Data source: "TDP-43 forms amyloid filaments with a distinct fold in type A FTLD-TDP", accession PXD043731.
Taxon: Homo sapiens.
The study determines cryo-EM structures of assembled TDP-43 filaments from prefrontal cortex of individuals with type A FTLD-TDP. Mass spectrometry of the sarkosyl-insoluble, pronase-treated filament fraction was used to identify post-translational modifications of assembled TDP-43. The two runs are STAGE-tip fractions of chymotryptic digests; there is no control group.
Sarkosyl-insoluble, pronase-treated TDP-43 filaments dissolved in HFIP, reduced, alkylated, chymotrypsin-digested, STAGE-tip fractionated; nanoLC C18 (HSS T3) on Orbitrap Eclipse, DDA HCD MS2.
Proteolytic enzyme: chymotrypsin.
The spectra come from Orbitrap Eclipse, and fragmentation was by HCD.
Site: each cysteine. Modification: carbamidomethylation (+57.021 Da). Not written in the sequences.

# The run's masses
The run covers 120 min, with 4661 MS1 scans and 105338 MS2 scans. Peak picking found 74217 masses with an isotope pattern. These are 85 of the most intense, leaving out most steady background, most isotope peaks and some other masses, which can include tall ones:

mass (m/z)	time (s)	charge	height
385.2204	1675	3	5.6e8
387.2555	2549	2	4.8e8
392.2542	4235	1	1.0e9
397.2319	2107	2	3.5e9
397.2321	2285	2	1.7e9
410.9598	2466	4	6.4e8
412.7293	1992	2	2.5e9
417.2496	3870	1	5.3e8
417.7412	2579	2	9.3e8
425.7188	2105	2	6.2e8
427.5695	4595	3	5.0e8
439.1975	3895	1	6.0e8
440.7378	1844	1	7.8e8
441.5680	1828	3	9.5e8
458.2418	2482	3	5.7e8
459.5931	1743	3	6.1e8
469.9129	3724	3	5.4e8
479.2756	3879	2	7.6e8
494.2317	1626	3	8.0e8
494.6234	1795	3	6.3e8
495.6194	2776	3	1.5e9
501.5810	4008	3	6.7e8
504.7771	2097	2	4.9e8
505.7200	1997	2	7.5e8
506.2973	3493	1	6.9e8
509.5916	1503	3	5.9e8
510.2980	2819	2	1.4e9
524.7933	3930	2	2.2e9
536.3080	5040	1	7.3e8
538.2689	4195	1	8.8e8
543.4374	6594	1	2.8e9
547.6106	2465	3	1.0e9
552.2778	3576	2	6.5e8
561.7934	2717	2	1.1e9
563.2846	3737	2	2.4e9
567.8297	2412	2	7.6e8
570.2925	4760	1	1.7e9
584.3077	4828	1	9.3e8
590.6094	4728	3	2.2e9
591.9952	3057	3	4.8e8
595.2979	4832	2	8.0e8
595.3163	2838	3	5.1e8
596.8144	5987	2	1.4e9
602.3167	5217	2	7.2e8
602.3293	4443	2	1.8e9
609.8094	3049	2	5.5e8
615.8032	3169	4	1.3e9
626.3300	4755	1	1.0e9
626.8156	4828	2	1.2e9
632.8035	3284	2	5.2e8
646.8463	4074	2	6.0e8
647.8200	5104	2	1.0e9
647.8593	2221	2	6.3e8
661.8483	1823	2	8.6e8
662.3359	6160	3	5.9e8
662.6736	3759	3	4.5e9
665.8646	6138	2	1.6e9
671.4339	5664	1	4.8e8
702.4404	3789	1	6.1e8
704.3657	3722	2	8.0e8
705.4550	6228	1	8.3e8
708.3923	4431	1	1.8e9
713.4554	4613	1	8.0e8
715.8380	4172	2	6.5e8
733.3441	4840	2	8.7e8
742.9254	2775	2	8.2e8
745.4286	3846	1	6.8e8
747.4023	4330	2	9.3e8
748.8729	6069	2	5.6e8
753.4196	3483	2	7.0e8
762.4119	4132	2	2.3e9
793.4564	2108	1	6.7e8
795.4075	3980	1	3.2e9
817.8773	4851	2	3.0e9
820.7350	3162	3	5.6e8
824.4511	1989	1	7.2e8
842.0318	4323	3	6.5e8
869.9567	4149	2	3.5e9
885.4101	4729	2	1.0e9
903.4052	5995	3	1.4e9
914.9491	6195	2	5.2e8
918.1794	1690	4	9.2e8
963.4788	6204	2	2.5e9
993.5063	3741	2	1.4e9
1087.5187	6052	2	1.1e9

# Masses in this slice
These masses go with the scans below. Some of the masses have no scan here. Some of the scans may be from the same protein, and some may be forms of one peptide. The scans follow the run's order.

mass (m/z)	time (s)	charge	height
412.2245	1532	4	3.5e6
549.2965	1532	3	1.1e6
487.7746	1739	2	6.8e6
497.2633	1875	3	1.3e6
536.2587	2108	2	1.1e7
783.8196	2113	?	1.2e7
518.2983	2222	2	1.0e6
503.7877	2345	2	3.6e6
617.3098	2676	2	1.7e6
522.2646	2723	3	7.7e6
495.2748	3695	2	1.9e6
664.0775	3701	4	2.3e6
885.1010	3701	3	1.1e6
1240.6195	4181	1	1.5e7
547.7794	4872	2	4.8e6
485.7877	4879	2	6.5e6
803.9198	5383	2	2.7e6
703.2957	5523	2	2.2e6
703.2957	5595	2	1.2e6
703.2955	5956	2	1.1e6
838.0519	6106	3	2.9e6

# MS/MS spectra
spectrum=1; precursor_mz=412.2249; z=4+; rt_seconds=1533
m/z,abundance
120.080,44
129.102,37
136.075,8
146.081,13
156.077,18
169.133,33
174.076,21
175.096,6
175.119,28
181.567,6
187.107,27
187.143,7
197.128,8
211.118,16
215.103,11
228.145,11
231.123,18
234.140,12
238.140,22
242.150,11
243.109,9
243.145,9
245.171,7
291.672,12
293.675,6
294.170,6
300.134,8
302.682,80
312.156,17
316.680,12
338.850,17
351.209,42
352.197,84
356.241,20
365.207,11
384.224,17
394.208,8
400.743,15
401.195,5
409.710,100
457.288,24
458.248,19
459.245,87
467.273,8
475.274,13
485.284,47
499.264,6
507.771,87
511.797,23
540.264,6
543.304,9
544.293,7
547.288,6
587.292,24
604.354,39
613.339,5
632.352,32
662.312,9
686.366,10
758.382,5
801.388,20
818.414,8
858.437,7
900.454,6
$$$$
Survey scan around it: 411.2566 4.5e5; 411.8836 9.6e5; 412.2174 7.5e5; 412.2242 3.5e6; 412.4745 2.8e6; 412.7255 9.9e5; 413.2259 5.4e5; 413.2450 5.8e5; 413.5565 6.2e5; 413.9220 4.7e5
Peptide candidates:
  ARKEFPVDVEGSRR (0.99)
Assigned peaks: y1 175.119 | y4 475.274 | y4++ 238.140 | y6++ 352.197 | y7 818.414 | y7++ 409.710 | y8++ 459.245 | y9++ 507.771 | y9+++ 338.850 | b2 228.145 | b3 356.241 | b4 485.284 | b4++ 243.145 | b5 632.352 | b5++ 316.680 | b6++ 365.207 | y4-NH3 458.248 | y5-NH3 587.292 | y7-NH3 801.388 | y7-NH3++ 401.195 | y8-NH3 900.454 | b2-NH3 211.118 | b4-H2O 467.273 | b4-H2O++ 234.140 | a4 457.288 | a5 604.354 | PV-CO internal 169.133 | VD-CO internal 187.107 | PV internal 197.128 | VD internal 215.103 | PVD internal 312.156 | PVDVE internal 540.264 | imm F 120.080

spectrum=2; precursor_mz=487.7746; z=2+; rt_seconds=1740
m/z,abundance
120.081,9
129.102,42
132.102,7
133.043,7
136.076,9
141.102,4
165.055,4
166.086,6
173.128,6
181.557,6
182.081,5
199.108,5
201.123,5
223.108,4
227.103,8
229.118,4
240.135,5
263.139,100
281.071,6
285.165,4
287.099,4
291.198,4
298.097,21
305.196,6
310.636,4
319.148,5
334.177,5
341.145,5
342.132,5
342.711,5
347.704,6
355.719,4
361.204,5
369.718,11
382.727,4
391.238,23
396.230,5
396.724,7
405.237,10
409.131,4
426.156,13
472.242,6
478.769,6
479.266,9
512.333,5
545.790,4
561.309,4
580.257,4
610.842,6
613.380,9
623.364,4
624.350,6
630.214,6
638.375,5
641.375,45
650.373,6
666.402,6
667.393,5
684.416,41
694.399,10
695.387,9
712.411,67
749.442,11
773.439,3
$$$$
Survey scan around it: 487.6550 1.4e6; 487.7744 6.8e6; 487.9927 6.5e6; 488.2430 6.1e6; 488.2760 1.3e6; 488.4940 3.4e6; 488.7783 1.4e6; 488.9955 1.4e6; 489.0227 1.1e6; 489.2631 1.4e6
Peptide candidates:
  QRKVEAPF (0.99)
Assigned peaks: y1 166.086 | y2 263.139 | y3 334.177 | b2 285.165 | b4 512.333 | b5 641.375 | b6 712.411 | b7++ 405.237 | b5-H2O 623.364 | b5-NH3 624.350 | b6-H2O 694.399 | b6-NH3 695.387 | b6-H2O++ 347.704 | b7-NH3++ 396.724 | a5 613.380 | a6 684.416 | parent-H2O++ 478.769 | parent-NH3++ 479.266 | VE-CO internal 201.123 | VE internal 229.118 | imm F 120.081

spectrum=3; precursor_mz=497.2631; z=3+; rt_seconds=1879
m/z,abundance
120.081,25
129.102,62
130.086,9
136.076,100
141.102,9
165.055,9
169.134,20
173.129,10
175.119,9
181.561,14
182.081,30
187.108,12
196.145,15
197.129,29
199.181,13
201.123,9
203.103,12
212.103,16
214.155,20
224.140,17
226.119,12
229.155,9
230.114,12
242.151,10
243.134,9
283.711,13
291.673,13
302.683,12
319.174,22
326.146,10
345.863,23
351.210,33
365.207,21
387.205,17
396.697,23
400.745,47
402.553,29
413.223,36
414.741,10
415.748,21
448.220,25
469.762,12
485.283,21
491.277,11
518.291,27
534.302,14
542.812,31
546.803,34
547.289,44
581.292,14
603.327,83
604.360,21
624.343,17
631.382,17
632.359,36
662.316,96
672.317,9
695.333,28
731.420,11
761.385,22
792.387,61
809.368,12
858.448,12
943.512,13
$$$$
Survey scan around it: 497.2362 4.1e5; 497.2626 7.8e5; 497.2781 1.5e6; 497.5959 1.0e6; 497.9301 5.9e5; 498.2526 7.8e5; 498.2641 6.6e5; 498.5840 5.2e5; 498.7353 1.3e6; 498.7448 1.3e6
Against scan 1, this peptide measures about 156.10 Da lighter. Shared peaks include that scan's b4, b5, b6++ and y1. Shifted by that mass: scan 1's y4 to 319.174 (y3 here), y7 to 662.316 (y6 here).
Peptide candidates:
  ARKEFPVDVEGSR (0.99)
Assigned peaks: y1 175.119 | y3 319.174 | y4 448.220 | y5 547.289 | y6 662.316 | y7 761.385 | y8 858.448 | b4 485.283 | b5 632.359 | b6++ 365.207 | b7++ 414.741 | b8 943.512 | a5 604.360 | imm F 120.081

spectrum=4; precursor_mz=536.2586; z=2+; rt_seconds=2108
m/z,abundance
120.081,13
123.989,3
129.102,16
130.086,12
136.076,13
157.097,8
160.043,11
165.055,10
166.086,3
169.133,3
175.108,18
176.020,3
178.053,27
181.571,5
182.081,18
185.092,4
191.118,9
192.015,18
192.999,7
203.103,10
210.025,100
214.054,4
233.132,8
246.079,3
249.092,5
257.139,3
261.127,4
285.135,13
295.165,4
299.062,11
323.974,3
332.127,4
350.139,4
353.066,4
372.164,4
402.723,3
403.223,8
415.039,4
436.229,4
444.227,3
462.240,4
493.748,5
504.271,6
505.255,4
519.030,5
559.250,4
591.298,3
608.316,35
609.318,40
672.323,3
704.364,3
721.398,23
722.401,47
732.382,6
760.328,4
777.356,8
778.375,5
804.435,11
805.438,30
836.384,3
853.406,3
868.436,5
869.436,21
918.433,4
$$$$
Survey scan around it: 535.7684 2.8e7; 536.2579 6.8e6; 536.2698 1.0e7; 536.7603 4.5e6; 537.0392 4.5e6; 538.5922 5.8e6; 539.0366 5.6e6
Peptide candidates:
  AFKDNSNLY (0.90)
Assigned peaks: y1 182.081 | y2 295.165 | y7 853.406 | b4 462.240 | b7 777.356 | y7-NH3 836.384 | b4-H2O 444.227 | b5-NH3 559.250 | b7-NH3 760.328 | a2 191.118 | imm F 120.081 | imm Y 136.076
Further peaks fit a co-eluting peptide: TTM(ox)LATRNF, 2+, precursor 535.77. Ions: y1 166.086 | b2 203.103 | b3 350.139 | y3 436.229 | y5 608.316 | y6 721.398 | y7 868.436

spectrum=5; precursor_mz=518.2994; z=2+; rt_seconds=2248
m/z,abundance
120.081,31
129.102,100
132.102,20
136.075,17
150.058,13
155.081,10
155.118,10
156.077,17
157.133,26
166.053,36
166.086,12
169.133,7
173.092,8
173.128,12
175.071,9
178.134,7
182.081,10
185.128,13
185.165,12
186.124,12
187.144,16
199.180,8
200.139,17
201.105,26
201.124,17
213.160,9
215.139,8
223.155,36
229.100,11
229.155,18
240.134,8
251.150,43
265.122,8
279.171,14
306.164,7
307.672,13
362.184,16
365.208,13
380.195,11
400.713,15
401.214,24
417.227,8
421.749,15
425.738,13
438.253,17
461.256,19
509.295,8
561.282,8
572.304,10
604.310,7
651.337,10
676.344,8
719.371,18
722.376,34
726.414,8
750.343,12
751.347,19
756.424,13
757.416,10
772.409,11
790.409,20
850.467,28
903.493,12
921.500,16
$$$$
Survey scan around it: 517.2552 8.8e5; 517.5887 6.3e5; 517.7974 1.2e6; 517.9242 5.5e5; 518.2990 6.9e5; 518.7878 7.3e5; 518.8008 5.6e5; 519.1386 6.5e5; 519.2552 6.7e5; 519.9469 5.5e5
Peptide candidates:
  LAKAKEDFL picked at isotope +1 (0.99)
Assigned peaks: y1 132.102 | y2 279.171 | y5 651.337 | y6 722.376 | y7 850.467 | y7++ 425.738 | y8 921.500 | y8++ 461.256 | b2 185.128 | b7 756.424 | b8 903.493 | y7-NH3++ 417.227 | a2 157.133 | imm F 120.081

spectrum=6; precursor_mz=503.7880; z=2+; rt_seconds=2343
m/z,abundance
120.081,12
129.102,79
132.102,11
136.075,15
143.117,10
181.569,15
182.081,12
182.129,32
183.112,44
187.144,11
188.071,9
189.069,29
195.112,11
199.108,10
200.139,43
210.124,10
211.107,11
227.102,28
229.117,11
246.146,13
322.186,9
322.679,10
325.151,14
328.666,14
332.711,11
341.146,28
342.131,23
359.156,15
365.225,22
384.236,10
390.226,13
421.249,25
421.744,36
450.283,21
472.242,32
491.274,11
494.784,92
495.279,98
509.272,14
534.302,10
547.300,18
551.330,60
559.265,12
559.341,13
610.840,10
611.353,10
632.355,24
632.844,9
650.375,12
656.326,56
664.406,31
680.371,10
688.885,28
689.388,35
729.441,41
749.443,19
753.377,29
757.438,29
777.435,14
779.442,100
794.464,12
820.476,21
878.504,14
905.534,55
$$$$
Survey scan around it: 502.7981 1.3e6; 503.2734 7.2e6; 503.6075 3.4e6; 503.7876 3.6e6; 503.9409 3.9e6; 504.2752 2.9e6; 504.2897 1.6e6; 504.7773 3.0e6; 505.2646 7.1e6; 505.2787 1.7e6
Peptide candidates:
  QVDLTKRF (0.99)
Assigned peaks: y2 322.186 | y3 450.283 | y4 551.330 | y5++ 332.711 | y6 779.442 | y6++ 390.226 | y7 878.504 | b7++ 421.249 | y4-NH3 534.302 | b2-H2O 210.124 | b2-NH3 211.107 | b3-H2O 325.151 | a2 200.139 | parent-H2O++ 494.784 | parent-NH3++ 495.279 | imm F 120.081

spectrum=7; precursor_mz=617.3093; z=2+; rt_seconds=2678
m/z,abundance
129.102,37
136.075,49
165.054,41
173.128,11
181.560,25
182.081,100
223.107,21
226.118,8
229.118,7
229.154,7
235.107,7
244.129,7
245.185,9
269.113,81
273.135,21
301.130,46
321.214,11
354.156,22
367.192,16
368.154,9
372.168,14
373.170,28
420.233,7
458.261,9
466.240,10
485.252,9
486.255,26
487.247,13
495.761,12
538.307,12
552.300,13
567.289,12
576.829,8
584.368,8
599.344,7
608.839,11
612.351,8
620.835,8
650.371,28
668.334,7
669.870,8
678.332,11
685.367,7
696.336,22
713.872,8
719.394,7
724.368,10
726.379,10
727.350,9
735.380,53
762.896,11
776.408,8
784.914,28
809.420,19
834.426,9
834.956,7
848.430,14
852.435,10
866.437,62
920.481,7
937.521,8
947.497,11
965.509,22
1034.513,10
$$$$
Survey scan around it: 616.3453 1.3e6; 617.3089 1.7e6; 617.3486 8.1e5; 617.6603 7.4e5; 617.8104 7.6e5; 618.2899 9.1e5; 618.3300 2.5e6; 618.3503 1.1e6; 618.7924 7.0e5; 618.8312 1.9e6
Peptide candidates:
  LQSHTEIGVSY (0.99)
Assigned peaks: y1 182.081 | y2 269.113 | b4 466.240 | b5 567.289 | b6 696.336 | b7 809.420 | b8 866.437 | b9 965.509 | b8-H2O 848.430 | b9-H2O 947.497 | b10-H2O 1034.513 | a6 668.334 | GVS-H2O internal 226.118 | GVS internal 244.129 | HTE internal 368.154 | imm Y 136.075

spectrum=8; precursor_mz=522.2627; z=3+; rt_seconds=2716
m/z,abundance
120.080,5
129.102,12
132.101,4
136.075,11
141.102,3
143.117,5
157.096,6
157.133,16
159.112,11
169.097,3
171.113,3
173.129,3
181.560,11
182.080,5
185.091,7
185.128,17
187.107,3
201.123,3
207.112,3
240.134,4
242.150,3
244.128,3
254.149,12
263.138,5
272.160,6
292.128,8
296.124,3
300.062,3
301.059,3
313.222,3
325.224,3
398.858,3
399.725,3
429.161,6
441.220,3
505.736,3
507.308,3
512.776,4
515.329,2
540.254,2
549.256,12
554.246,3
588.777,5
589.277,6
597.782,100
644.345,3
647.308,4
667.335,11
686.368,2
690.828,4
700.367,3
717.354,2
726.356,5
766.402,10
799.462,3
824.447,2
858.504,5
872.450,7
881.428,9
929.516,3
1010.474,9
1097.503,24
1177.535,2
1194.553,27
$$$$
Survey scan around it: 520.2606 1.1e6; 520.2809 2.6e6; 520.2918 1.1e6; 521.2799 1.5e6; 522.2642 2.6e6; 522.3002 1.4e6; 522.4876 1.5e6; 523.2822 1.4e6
Peptide candidates:
  LASVPSEDVCKRGF (0.99)
Assigned peaks: y4 507.308 | y5 667.335 | y6 766.402 | y7 881.428 | y7++ 441.220 | y8 1010.474 | y8++ 505.736 | y9 1097.503 | y9++ 549.256 | y10 1194.553 | y10++ 597.782 | y11++ 647.308 | y12++ 690.828 | y13++ 726.356 | b2 185.128 | b3 272.160 | y9-H2O++ 540.254 | y10-NH3 1177.535 | y10-H2O++ 588.777 | y10-NH3++ 589.277 | y13-H2O++ 717.354 | b3-H2O 254.149 | a2 157.133 | PS-CO internal 157.096 | SV-CO internal 159.112 | SV-H2O internal 169.097 | PS internal 185.091 | SV internal 187.107 | PSED internal 429.161 | imm F 120.080

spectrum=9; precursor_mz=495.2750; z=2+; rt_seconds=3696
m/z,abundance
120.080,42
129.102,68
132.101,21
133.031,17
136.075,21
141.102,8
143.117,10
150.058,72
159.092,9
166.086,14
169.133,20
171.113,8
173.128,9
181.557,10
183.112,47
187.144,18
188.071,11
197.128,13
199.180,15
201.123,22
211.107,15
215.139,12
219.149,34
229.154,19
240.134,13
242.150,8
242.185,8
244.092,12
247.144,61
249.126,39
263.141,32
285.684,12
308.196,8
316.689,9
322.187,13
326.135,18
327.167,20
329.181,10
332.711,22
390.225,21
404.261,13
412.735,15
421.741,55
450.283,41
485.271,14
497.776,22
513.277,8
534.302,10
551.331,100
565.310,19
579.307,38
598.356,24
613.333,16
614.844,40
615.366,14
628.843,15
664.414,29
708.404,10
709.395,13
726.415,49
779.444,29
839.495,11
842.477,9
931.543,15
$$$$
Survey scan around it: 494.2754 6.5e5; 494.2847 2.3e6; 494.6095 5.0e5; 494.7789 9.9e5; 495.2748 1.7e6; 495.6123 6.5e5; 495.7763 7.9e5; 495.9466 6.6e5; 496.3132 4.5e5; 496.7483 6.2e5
Relative to scan 6, this peptide measures about 17.03 Da lighter. The peaks in common include scan 6's y2, y3, y4, y5++, y6 and y6++. Shifted by that mass, divided by the ion's charge: scan 6's b7++ to 412.735.
Peptide candidates:
  (pyro)-QVDLTKRF (0.99)
Assigned peaks: y1 166.086 | y2 322.187 | y3 450.283 | y4 551.331 | y5 664.414 | y5++ 332.711 | y6 779.444 | y6++ 390.225 | b2 211.107 | b3 326.135 | b7++ 412.735 | y4-NH3 534.302 | a2 183.112 | imm F 120.080

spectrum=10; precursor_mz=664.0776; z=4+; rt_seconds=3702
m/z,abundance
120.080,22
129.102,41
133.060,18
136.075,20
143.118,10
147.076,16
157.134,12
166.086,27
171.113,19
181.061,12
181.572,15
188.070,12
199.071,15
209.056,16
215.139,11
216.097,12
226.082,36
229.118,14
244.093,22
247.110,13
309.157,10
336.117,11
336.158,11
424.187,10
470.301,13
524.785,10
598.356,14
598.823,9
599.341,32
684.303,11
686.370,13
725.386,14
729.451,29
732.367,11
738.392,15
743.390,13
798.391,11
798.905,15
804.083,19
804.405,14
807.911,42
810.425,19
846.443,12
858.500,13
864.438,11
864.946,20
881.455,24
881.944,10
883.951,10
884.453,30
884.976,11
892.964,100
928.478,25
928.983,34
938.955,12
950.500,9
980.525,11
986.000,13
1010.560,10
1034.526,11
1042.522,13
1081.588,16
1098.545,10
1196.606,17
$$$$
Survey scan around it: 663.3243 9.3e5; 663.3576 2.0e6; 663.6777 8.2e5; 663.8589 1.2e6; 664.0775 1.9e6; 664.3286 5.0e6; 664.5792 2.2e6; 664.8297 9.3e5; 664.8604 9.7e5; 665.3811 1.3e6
Peptide candidates:
  ENPTQNNAGLEDFERKKTLGTGSF (0.90)
Assigned peaks: y1 166.086 | y8 810.425 | y13++ 743.390 | y14++ 807.911 | y15++ 864.438 | y16++ 892.964 | y17++ 928.478 | y19++ 1042.522 | y22+++ 804.083 | b2 244.093 | b6 684.303 | y14-H2O++ 798.905 | y16-H2O++ 883.951 | y16-NH3++ 884.453 | y22-H2O++ 1196.606 | b2-H2O 226.082 | b4-H2O 424.187 | a2 216.097 | GL-CO internal 143.118 | GL internal 171.113 | TL internal 215.139 | imm F 120.080 | y15++ iso1 864.946 | y17++ iso1 928.983

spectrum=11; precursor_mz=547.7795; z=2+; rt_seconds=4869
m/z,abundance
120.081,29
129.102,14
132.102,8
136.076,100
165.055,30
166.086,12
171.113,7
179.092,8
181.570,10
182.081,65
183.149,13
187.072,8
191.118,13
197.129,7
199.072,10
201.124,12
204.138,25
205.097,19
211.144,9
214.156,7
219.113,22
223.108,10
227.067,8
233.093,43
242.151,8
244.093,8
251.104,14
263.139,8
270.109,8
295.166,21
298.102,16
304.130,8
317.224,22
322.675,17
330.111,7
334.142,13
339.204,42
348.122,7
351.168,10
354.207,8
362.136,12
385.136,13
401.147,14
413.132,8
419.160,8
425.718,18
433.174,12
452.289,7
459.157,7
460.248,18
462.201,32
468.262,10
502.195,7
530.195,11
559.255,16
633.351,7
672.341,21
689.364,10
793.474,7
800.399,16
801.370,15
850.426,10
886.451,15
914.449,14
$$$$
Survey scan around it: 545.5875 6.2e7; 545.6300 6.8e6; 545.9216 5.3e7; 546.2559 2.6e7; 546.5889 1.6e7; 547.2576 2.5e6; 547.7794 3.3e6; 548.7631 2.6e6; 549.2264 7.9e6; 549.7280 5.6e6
Peptide candidates:
  FADQPIQIY (0.99)
Assigned peaks: y1 182.081 | y2 295.166 | b2 219.113 | b3 334.142 | b4 462.201 | b5 559.255 | b6 672.341 | b7 800.399 | a2 191.118 | QPI internal 339.204 | PIQI internal 452.289 | imm F 120.081 | imm Y 136.076

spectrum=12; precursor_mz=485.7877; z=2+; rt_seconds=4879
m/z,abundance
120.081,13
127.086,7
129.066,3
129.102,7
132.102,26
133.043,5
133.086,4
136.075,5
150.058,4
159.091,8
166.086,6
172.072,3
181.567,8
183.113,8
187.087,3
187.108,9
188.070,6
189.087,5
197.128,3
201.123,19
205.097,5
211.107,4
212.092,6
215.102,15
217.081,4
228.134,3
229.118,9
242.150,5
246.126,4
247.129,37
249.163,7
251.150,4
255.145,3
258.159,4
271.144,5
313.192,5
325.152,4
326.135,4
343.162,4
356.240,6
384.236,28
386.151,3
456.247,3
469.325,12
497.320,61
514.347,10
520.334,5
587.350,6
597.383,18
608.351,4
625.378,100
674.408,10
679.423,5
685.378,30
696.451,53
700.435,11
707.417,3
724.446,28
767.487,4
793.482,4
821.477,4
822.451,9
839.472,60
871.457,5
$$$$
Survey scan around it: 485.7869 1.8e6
Peptide candidates:
  RNLLQVDL (0.99)
Assigned peaks: y1 132.102 | y2 247.129 | b3 384.236 | b4 497.320 | b4++ 249.163 | b5 625.378 | b5++ 313.192 | b6 724.446 | b7 839.472 | y2-H2O 229.118 | y4-H2O 456.247 | b5-NH3 608.351 | b6-NH3 707.417 | b7-NH3 822.451 | a3 356.240 | a4 469.325 | a5 597.383 | a6 696.451 | VD-CO internal 187.108 | VD internal 215.102 | NL internal 228.134 | LQ internal 242.150 | QVD internal 343.162

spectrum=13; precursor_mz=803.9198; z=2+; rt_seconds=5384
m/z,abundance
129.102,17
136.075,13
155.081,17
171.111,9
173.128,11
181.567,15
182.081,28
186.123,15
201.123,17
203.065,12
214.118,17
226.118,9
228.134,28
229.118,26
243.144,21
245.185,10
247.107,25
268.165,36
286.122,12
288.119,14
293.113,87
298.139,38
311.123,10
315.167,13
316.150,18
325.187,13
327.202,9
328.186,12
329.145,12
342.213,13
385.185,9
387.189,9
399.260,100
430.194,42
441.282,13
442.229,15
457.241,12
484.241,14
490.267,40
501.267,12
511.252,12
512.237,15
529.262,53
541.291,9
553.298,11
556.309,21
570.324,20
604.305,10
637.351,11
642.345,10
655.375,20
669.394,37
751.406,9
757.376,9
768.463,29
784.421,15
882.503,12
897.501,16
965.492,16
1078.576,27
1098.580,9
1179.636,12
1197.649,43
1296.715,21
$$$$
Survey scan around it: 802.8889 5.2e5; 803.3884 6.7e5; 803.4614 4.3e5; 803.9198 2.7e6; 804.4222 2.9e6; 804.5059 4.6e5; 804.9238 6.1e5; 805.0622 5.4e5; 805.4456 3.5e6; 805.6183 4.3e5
Peptide candidates:
  DSINVIDVNKVVEY (0.99)
Assigned peaks: y1 182.081 | y2 311.123 | y5 637.351 | y6 751.406 | y8 965.492 | y9 1078.576 | b2 203.065 | b3 316.150 | b4 430.194 | b5 529.262 | b6 642.345 | b7 757.376 | b10 1098.580 | b11 1197.649 | b12 1296.715 | y2-H2O 293.113 | b3-H2O 298.139 | b5-H2O 511.252 | b5-NH3 512.237 | b11-H2O 1179.636 | a5 501.267 | SIN internal 315.167 | INV internal 327.202 | VID internal 328.186 | DVN internal 329.145 | VNK internal 342.213 | VNKV internal 441.282 | NVID internal 442.229 | DVNK internal 457.241 | imm Y 136.075

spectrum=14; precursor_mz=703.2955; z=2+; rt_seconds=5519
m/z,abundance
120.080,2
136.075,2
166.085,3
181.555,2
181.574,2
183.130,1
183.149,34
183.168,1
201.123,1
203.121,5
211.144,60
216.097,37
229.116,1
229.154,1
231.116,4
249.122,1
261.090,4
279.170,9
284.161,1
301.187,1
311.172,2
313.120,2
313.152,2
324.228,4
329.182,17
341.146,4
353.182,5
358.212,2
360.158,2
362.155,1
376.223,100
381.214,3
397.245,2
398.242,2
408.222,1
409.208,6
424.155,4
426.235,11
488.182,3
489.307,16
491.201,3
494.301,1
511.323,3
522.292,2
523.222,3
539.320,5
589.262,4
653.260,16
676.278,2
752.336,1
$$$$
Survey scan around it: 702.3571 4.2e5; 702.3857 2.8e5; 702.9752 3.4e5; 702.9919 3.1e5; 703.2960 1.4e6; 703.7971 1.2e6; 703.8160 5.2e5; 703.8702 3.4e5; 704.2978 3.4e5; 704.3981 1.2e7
Peptide candidates:
  MVMEYVPGGEM(ox)F (0.85)
Assigned peaks: y1 166.085 | y2 313.120 | y6 653.260 | y7 752.336 | b2 231.116 | b3 362.155 | b4 491.201 | y2-CH4SO 249.122 | y3-H2O 424.155 | y6-CH4SO 589.262 | a2 203.121 | imm F 120.080 | imm Y 136.075

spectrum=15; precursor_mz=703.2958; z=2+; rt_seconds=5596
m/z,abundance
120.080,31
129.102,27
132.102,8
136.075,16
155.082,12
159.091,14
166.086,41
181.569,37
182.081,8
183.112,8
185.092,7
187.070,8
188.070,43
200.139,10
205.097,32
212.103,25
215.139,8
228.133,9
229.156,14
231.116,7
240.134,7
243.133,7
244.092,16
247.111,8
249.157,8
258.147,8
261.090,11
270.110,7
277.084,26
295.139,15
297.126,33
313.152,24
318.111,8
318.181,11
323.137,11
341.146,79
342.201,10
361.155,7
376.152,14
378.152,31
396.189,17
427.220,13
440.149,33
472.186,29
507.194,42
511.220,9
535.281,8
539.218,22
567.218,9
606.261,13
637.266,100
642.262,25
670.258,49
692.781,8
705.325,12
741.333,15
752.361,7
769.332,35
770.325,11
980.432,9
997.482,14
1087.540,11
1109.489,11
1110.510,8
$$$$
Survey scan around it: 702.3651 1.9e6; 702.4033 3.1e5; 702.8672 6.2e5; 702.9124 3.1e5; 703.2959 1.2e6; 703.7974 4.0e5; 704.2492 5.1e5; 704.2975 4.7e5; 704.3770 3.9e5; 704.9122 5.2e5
Peptide candidates:
  MVM(ox)EYVPGGEMF (0.50)
  M(ox)VMEYVPGGEMF (0.45)
Assigned peaks for the leading candidate: y1 166.086 | y2 297.126 | y6 637.266 | b2 231.116 | b3 378.152 | b4 507.194 | b5 670.258 | b6 769.332 | b9 980.432 | b5-CH4SO 606.261 | b6-CH4SO 705.325 | a5 642.262 | a6 741.333 | PGG internal 212.103 | GGE internal 244.092 | GEM internal 318.111 | PGGE internal 341.146 | VM(ox)E internal 376.152 | M(ox)EY internal 440.149 | PGGEM internal 472.186 | VM(ox)EY internal 539.218 | imm F 120.080 | imm Y 136.075

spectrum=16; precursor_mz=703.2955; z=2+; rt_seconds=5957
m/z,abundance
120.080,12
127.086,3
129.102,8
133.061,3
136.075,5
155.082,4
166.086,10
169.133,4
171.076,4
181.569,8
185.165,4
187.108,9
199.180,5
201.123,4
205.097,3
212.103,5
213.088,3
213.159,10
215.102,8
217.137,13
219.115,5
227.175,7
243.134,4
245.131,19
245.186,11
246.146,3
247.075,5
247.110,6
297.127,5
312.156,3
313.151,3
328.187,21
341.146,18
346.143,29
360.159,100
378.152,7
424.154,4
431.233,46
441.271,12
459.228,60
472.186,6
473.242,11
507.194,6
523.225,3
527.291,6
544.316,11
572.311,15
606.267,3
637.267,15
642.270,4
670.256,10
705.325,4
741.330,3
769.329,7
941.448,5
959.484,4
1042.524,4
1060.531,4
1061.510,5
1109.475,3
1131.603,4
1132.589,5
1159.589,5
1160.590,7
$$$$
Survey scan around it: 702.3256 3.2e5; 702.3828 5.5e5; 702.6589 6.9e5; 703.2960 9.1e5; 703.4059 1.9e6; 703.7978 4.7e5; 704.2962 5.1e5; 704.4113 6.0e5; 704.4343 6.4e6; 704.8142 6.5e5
Peptide candidates:
  M(ox)VMEYVPGGEMF (0.70)
  MVM(ox)EYVPGGEMF (0.20)
Assigned peaks for the leading candidate: y1 166.086 | y2 297.127 | y6 637.267 | b2 247.110 | b3 378.152 | b4 507.194 | b5 670.256 | b6 769.329 | b10 1109.475 | b6-CH4SO 705.325 | a2 219.115 | a6 741.330 | imm F 120.080 | imm Y 136.075

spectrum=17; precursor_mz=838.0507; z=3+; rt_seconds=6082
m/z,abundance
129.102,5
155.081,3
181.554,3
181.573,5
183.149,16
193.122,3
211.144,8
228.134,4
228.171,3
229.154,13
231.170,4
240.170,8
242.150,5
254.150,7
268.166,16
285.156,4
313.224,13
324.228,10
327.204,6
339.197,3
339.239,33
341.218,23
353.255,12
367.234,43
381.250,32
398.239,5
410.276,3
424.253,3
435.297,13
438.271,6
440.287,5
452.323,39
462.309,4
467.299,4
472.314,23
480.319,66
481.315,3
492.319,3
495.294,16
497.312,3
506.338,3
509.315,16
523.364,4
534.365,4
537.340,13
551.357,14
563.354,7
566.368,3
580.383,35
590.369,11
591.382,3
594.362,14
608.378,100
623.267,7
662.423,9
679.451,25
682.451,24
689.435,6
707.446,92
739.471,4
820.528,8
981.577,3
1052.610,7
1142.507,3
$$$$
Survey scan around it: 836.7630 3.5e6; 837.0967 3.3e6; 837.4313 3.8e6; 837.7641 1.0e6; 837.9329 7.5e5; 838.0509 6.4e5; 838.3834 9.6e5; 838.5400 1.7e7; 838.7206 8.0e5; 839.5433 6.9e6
Peptide candidates: none found

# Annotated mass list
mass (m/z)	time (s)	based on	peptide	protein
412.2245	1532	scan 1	ARKEFPVDVEGSRR	KALRN
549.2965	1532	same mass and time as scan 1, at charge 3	ARKEFPVDVEGSRR	KALRN
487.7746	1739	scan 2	QRKVEAPF	PRKACB (or a close relative)
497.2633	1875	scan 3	ARKEFPVDVEGSR	KALRN
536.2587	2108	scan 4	AFKDNSNLY	PRKACB
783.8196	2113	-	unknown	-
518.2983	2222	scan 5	LAKAKEDFL picked at isotope +1	PRKACB (or a close relative)
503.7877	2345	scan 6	QVDLTKRF	PRKACB (or a close relative)
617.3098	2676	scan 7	LQSHTEIGVSY	KALRN
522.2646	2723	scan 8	LASVPSEDVCKRGF	KALRN
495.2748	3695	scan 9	(pyro)-QVDLTKRF	PRKACB (or a close relative)
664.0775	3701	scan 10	ENPTQNNAGLEDFERKKTLGTGSF	PRKACB
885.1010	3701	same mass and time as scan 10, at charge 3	ENPTQNNAGLEDFERKKTLGTGSF	PRKACB
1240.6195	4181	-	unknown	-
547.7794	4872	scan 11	FADQPIQIY	PRKACB (or a close relative)
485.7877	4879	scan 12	RNLLQVDL	PRKACB (or a close relative)
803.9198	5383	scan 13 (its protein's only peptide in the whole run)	DSINVIDVNKVVEY	RABGGTB (rests on one peptide)
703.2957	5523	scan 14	MVMEYVPGGEM(ox)F	PRKACB (or a close relative)
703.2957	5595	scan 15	MVM(ox)EYVPGGEMF (site uncertain)	PRKACB (or a close relative)
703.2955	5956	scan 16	M(ox)VMEYVPGGEMF (site uncertain)	PRKACB (or a close relative)
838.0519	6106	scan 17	unknown	-

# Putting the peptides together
- Scans 1, 3, 7 and 8: 4 peptides of Kalirin (KALRN, O60229). These scans cover residues 81-94, 212-225 and 334-344 of its 2986 residues.
- Scans 2, 4, 5, 6, 9, 10, 11, 12, 14, 15 and 16: 8 peptides of cAMP-dependent protein kinase catalytic subunit beta (PRKACB, P22694). These scans cover residues 20-28, 32-55, 110-130, 240-248, 271-282 and 308-315 of its 351 residues. 6 of the peptides could also come from a close relative.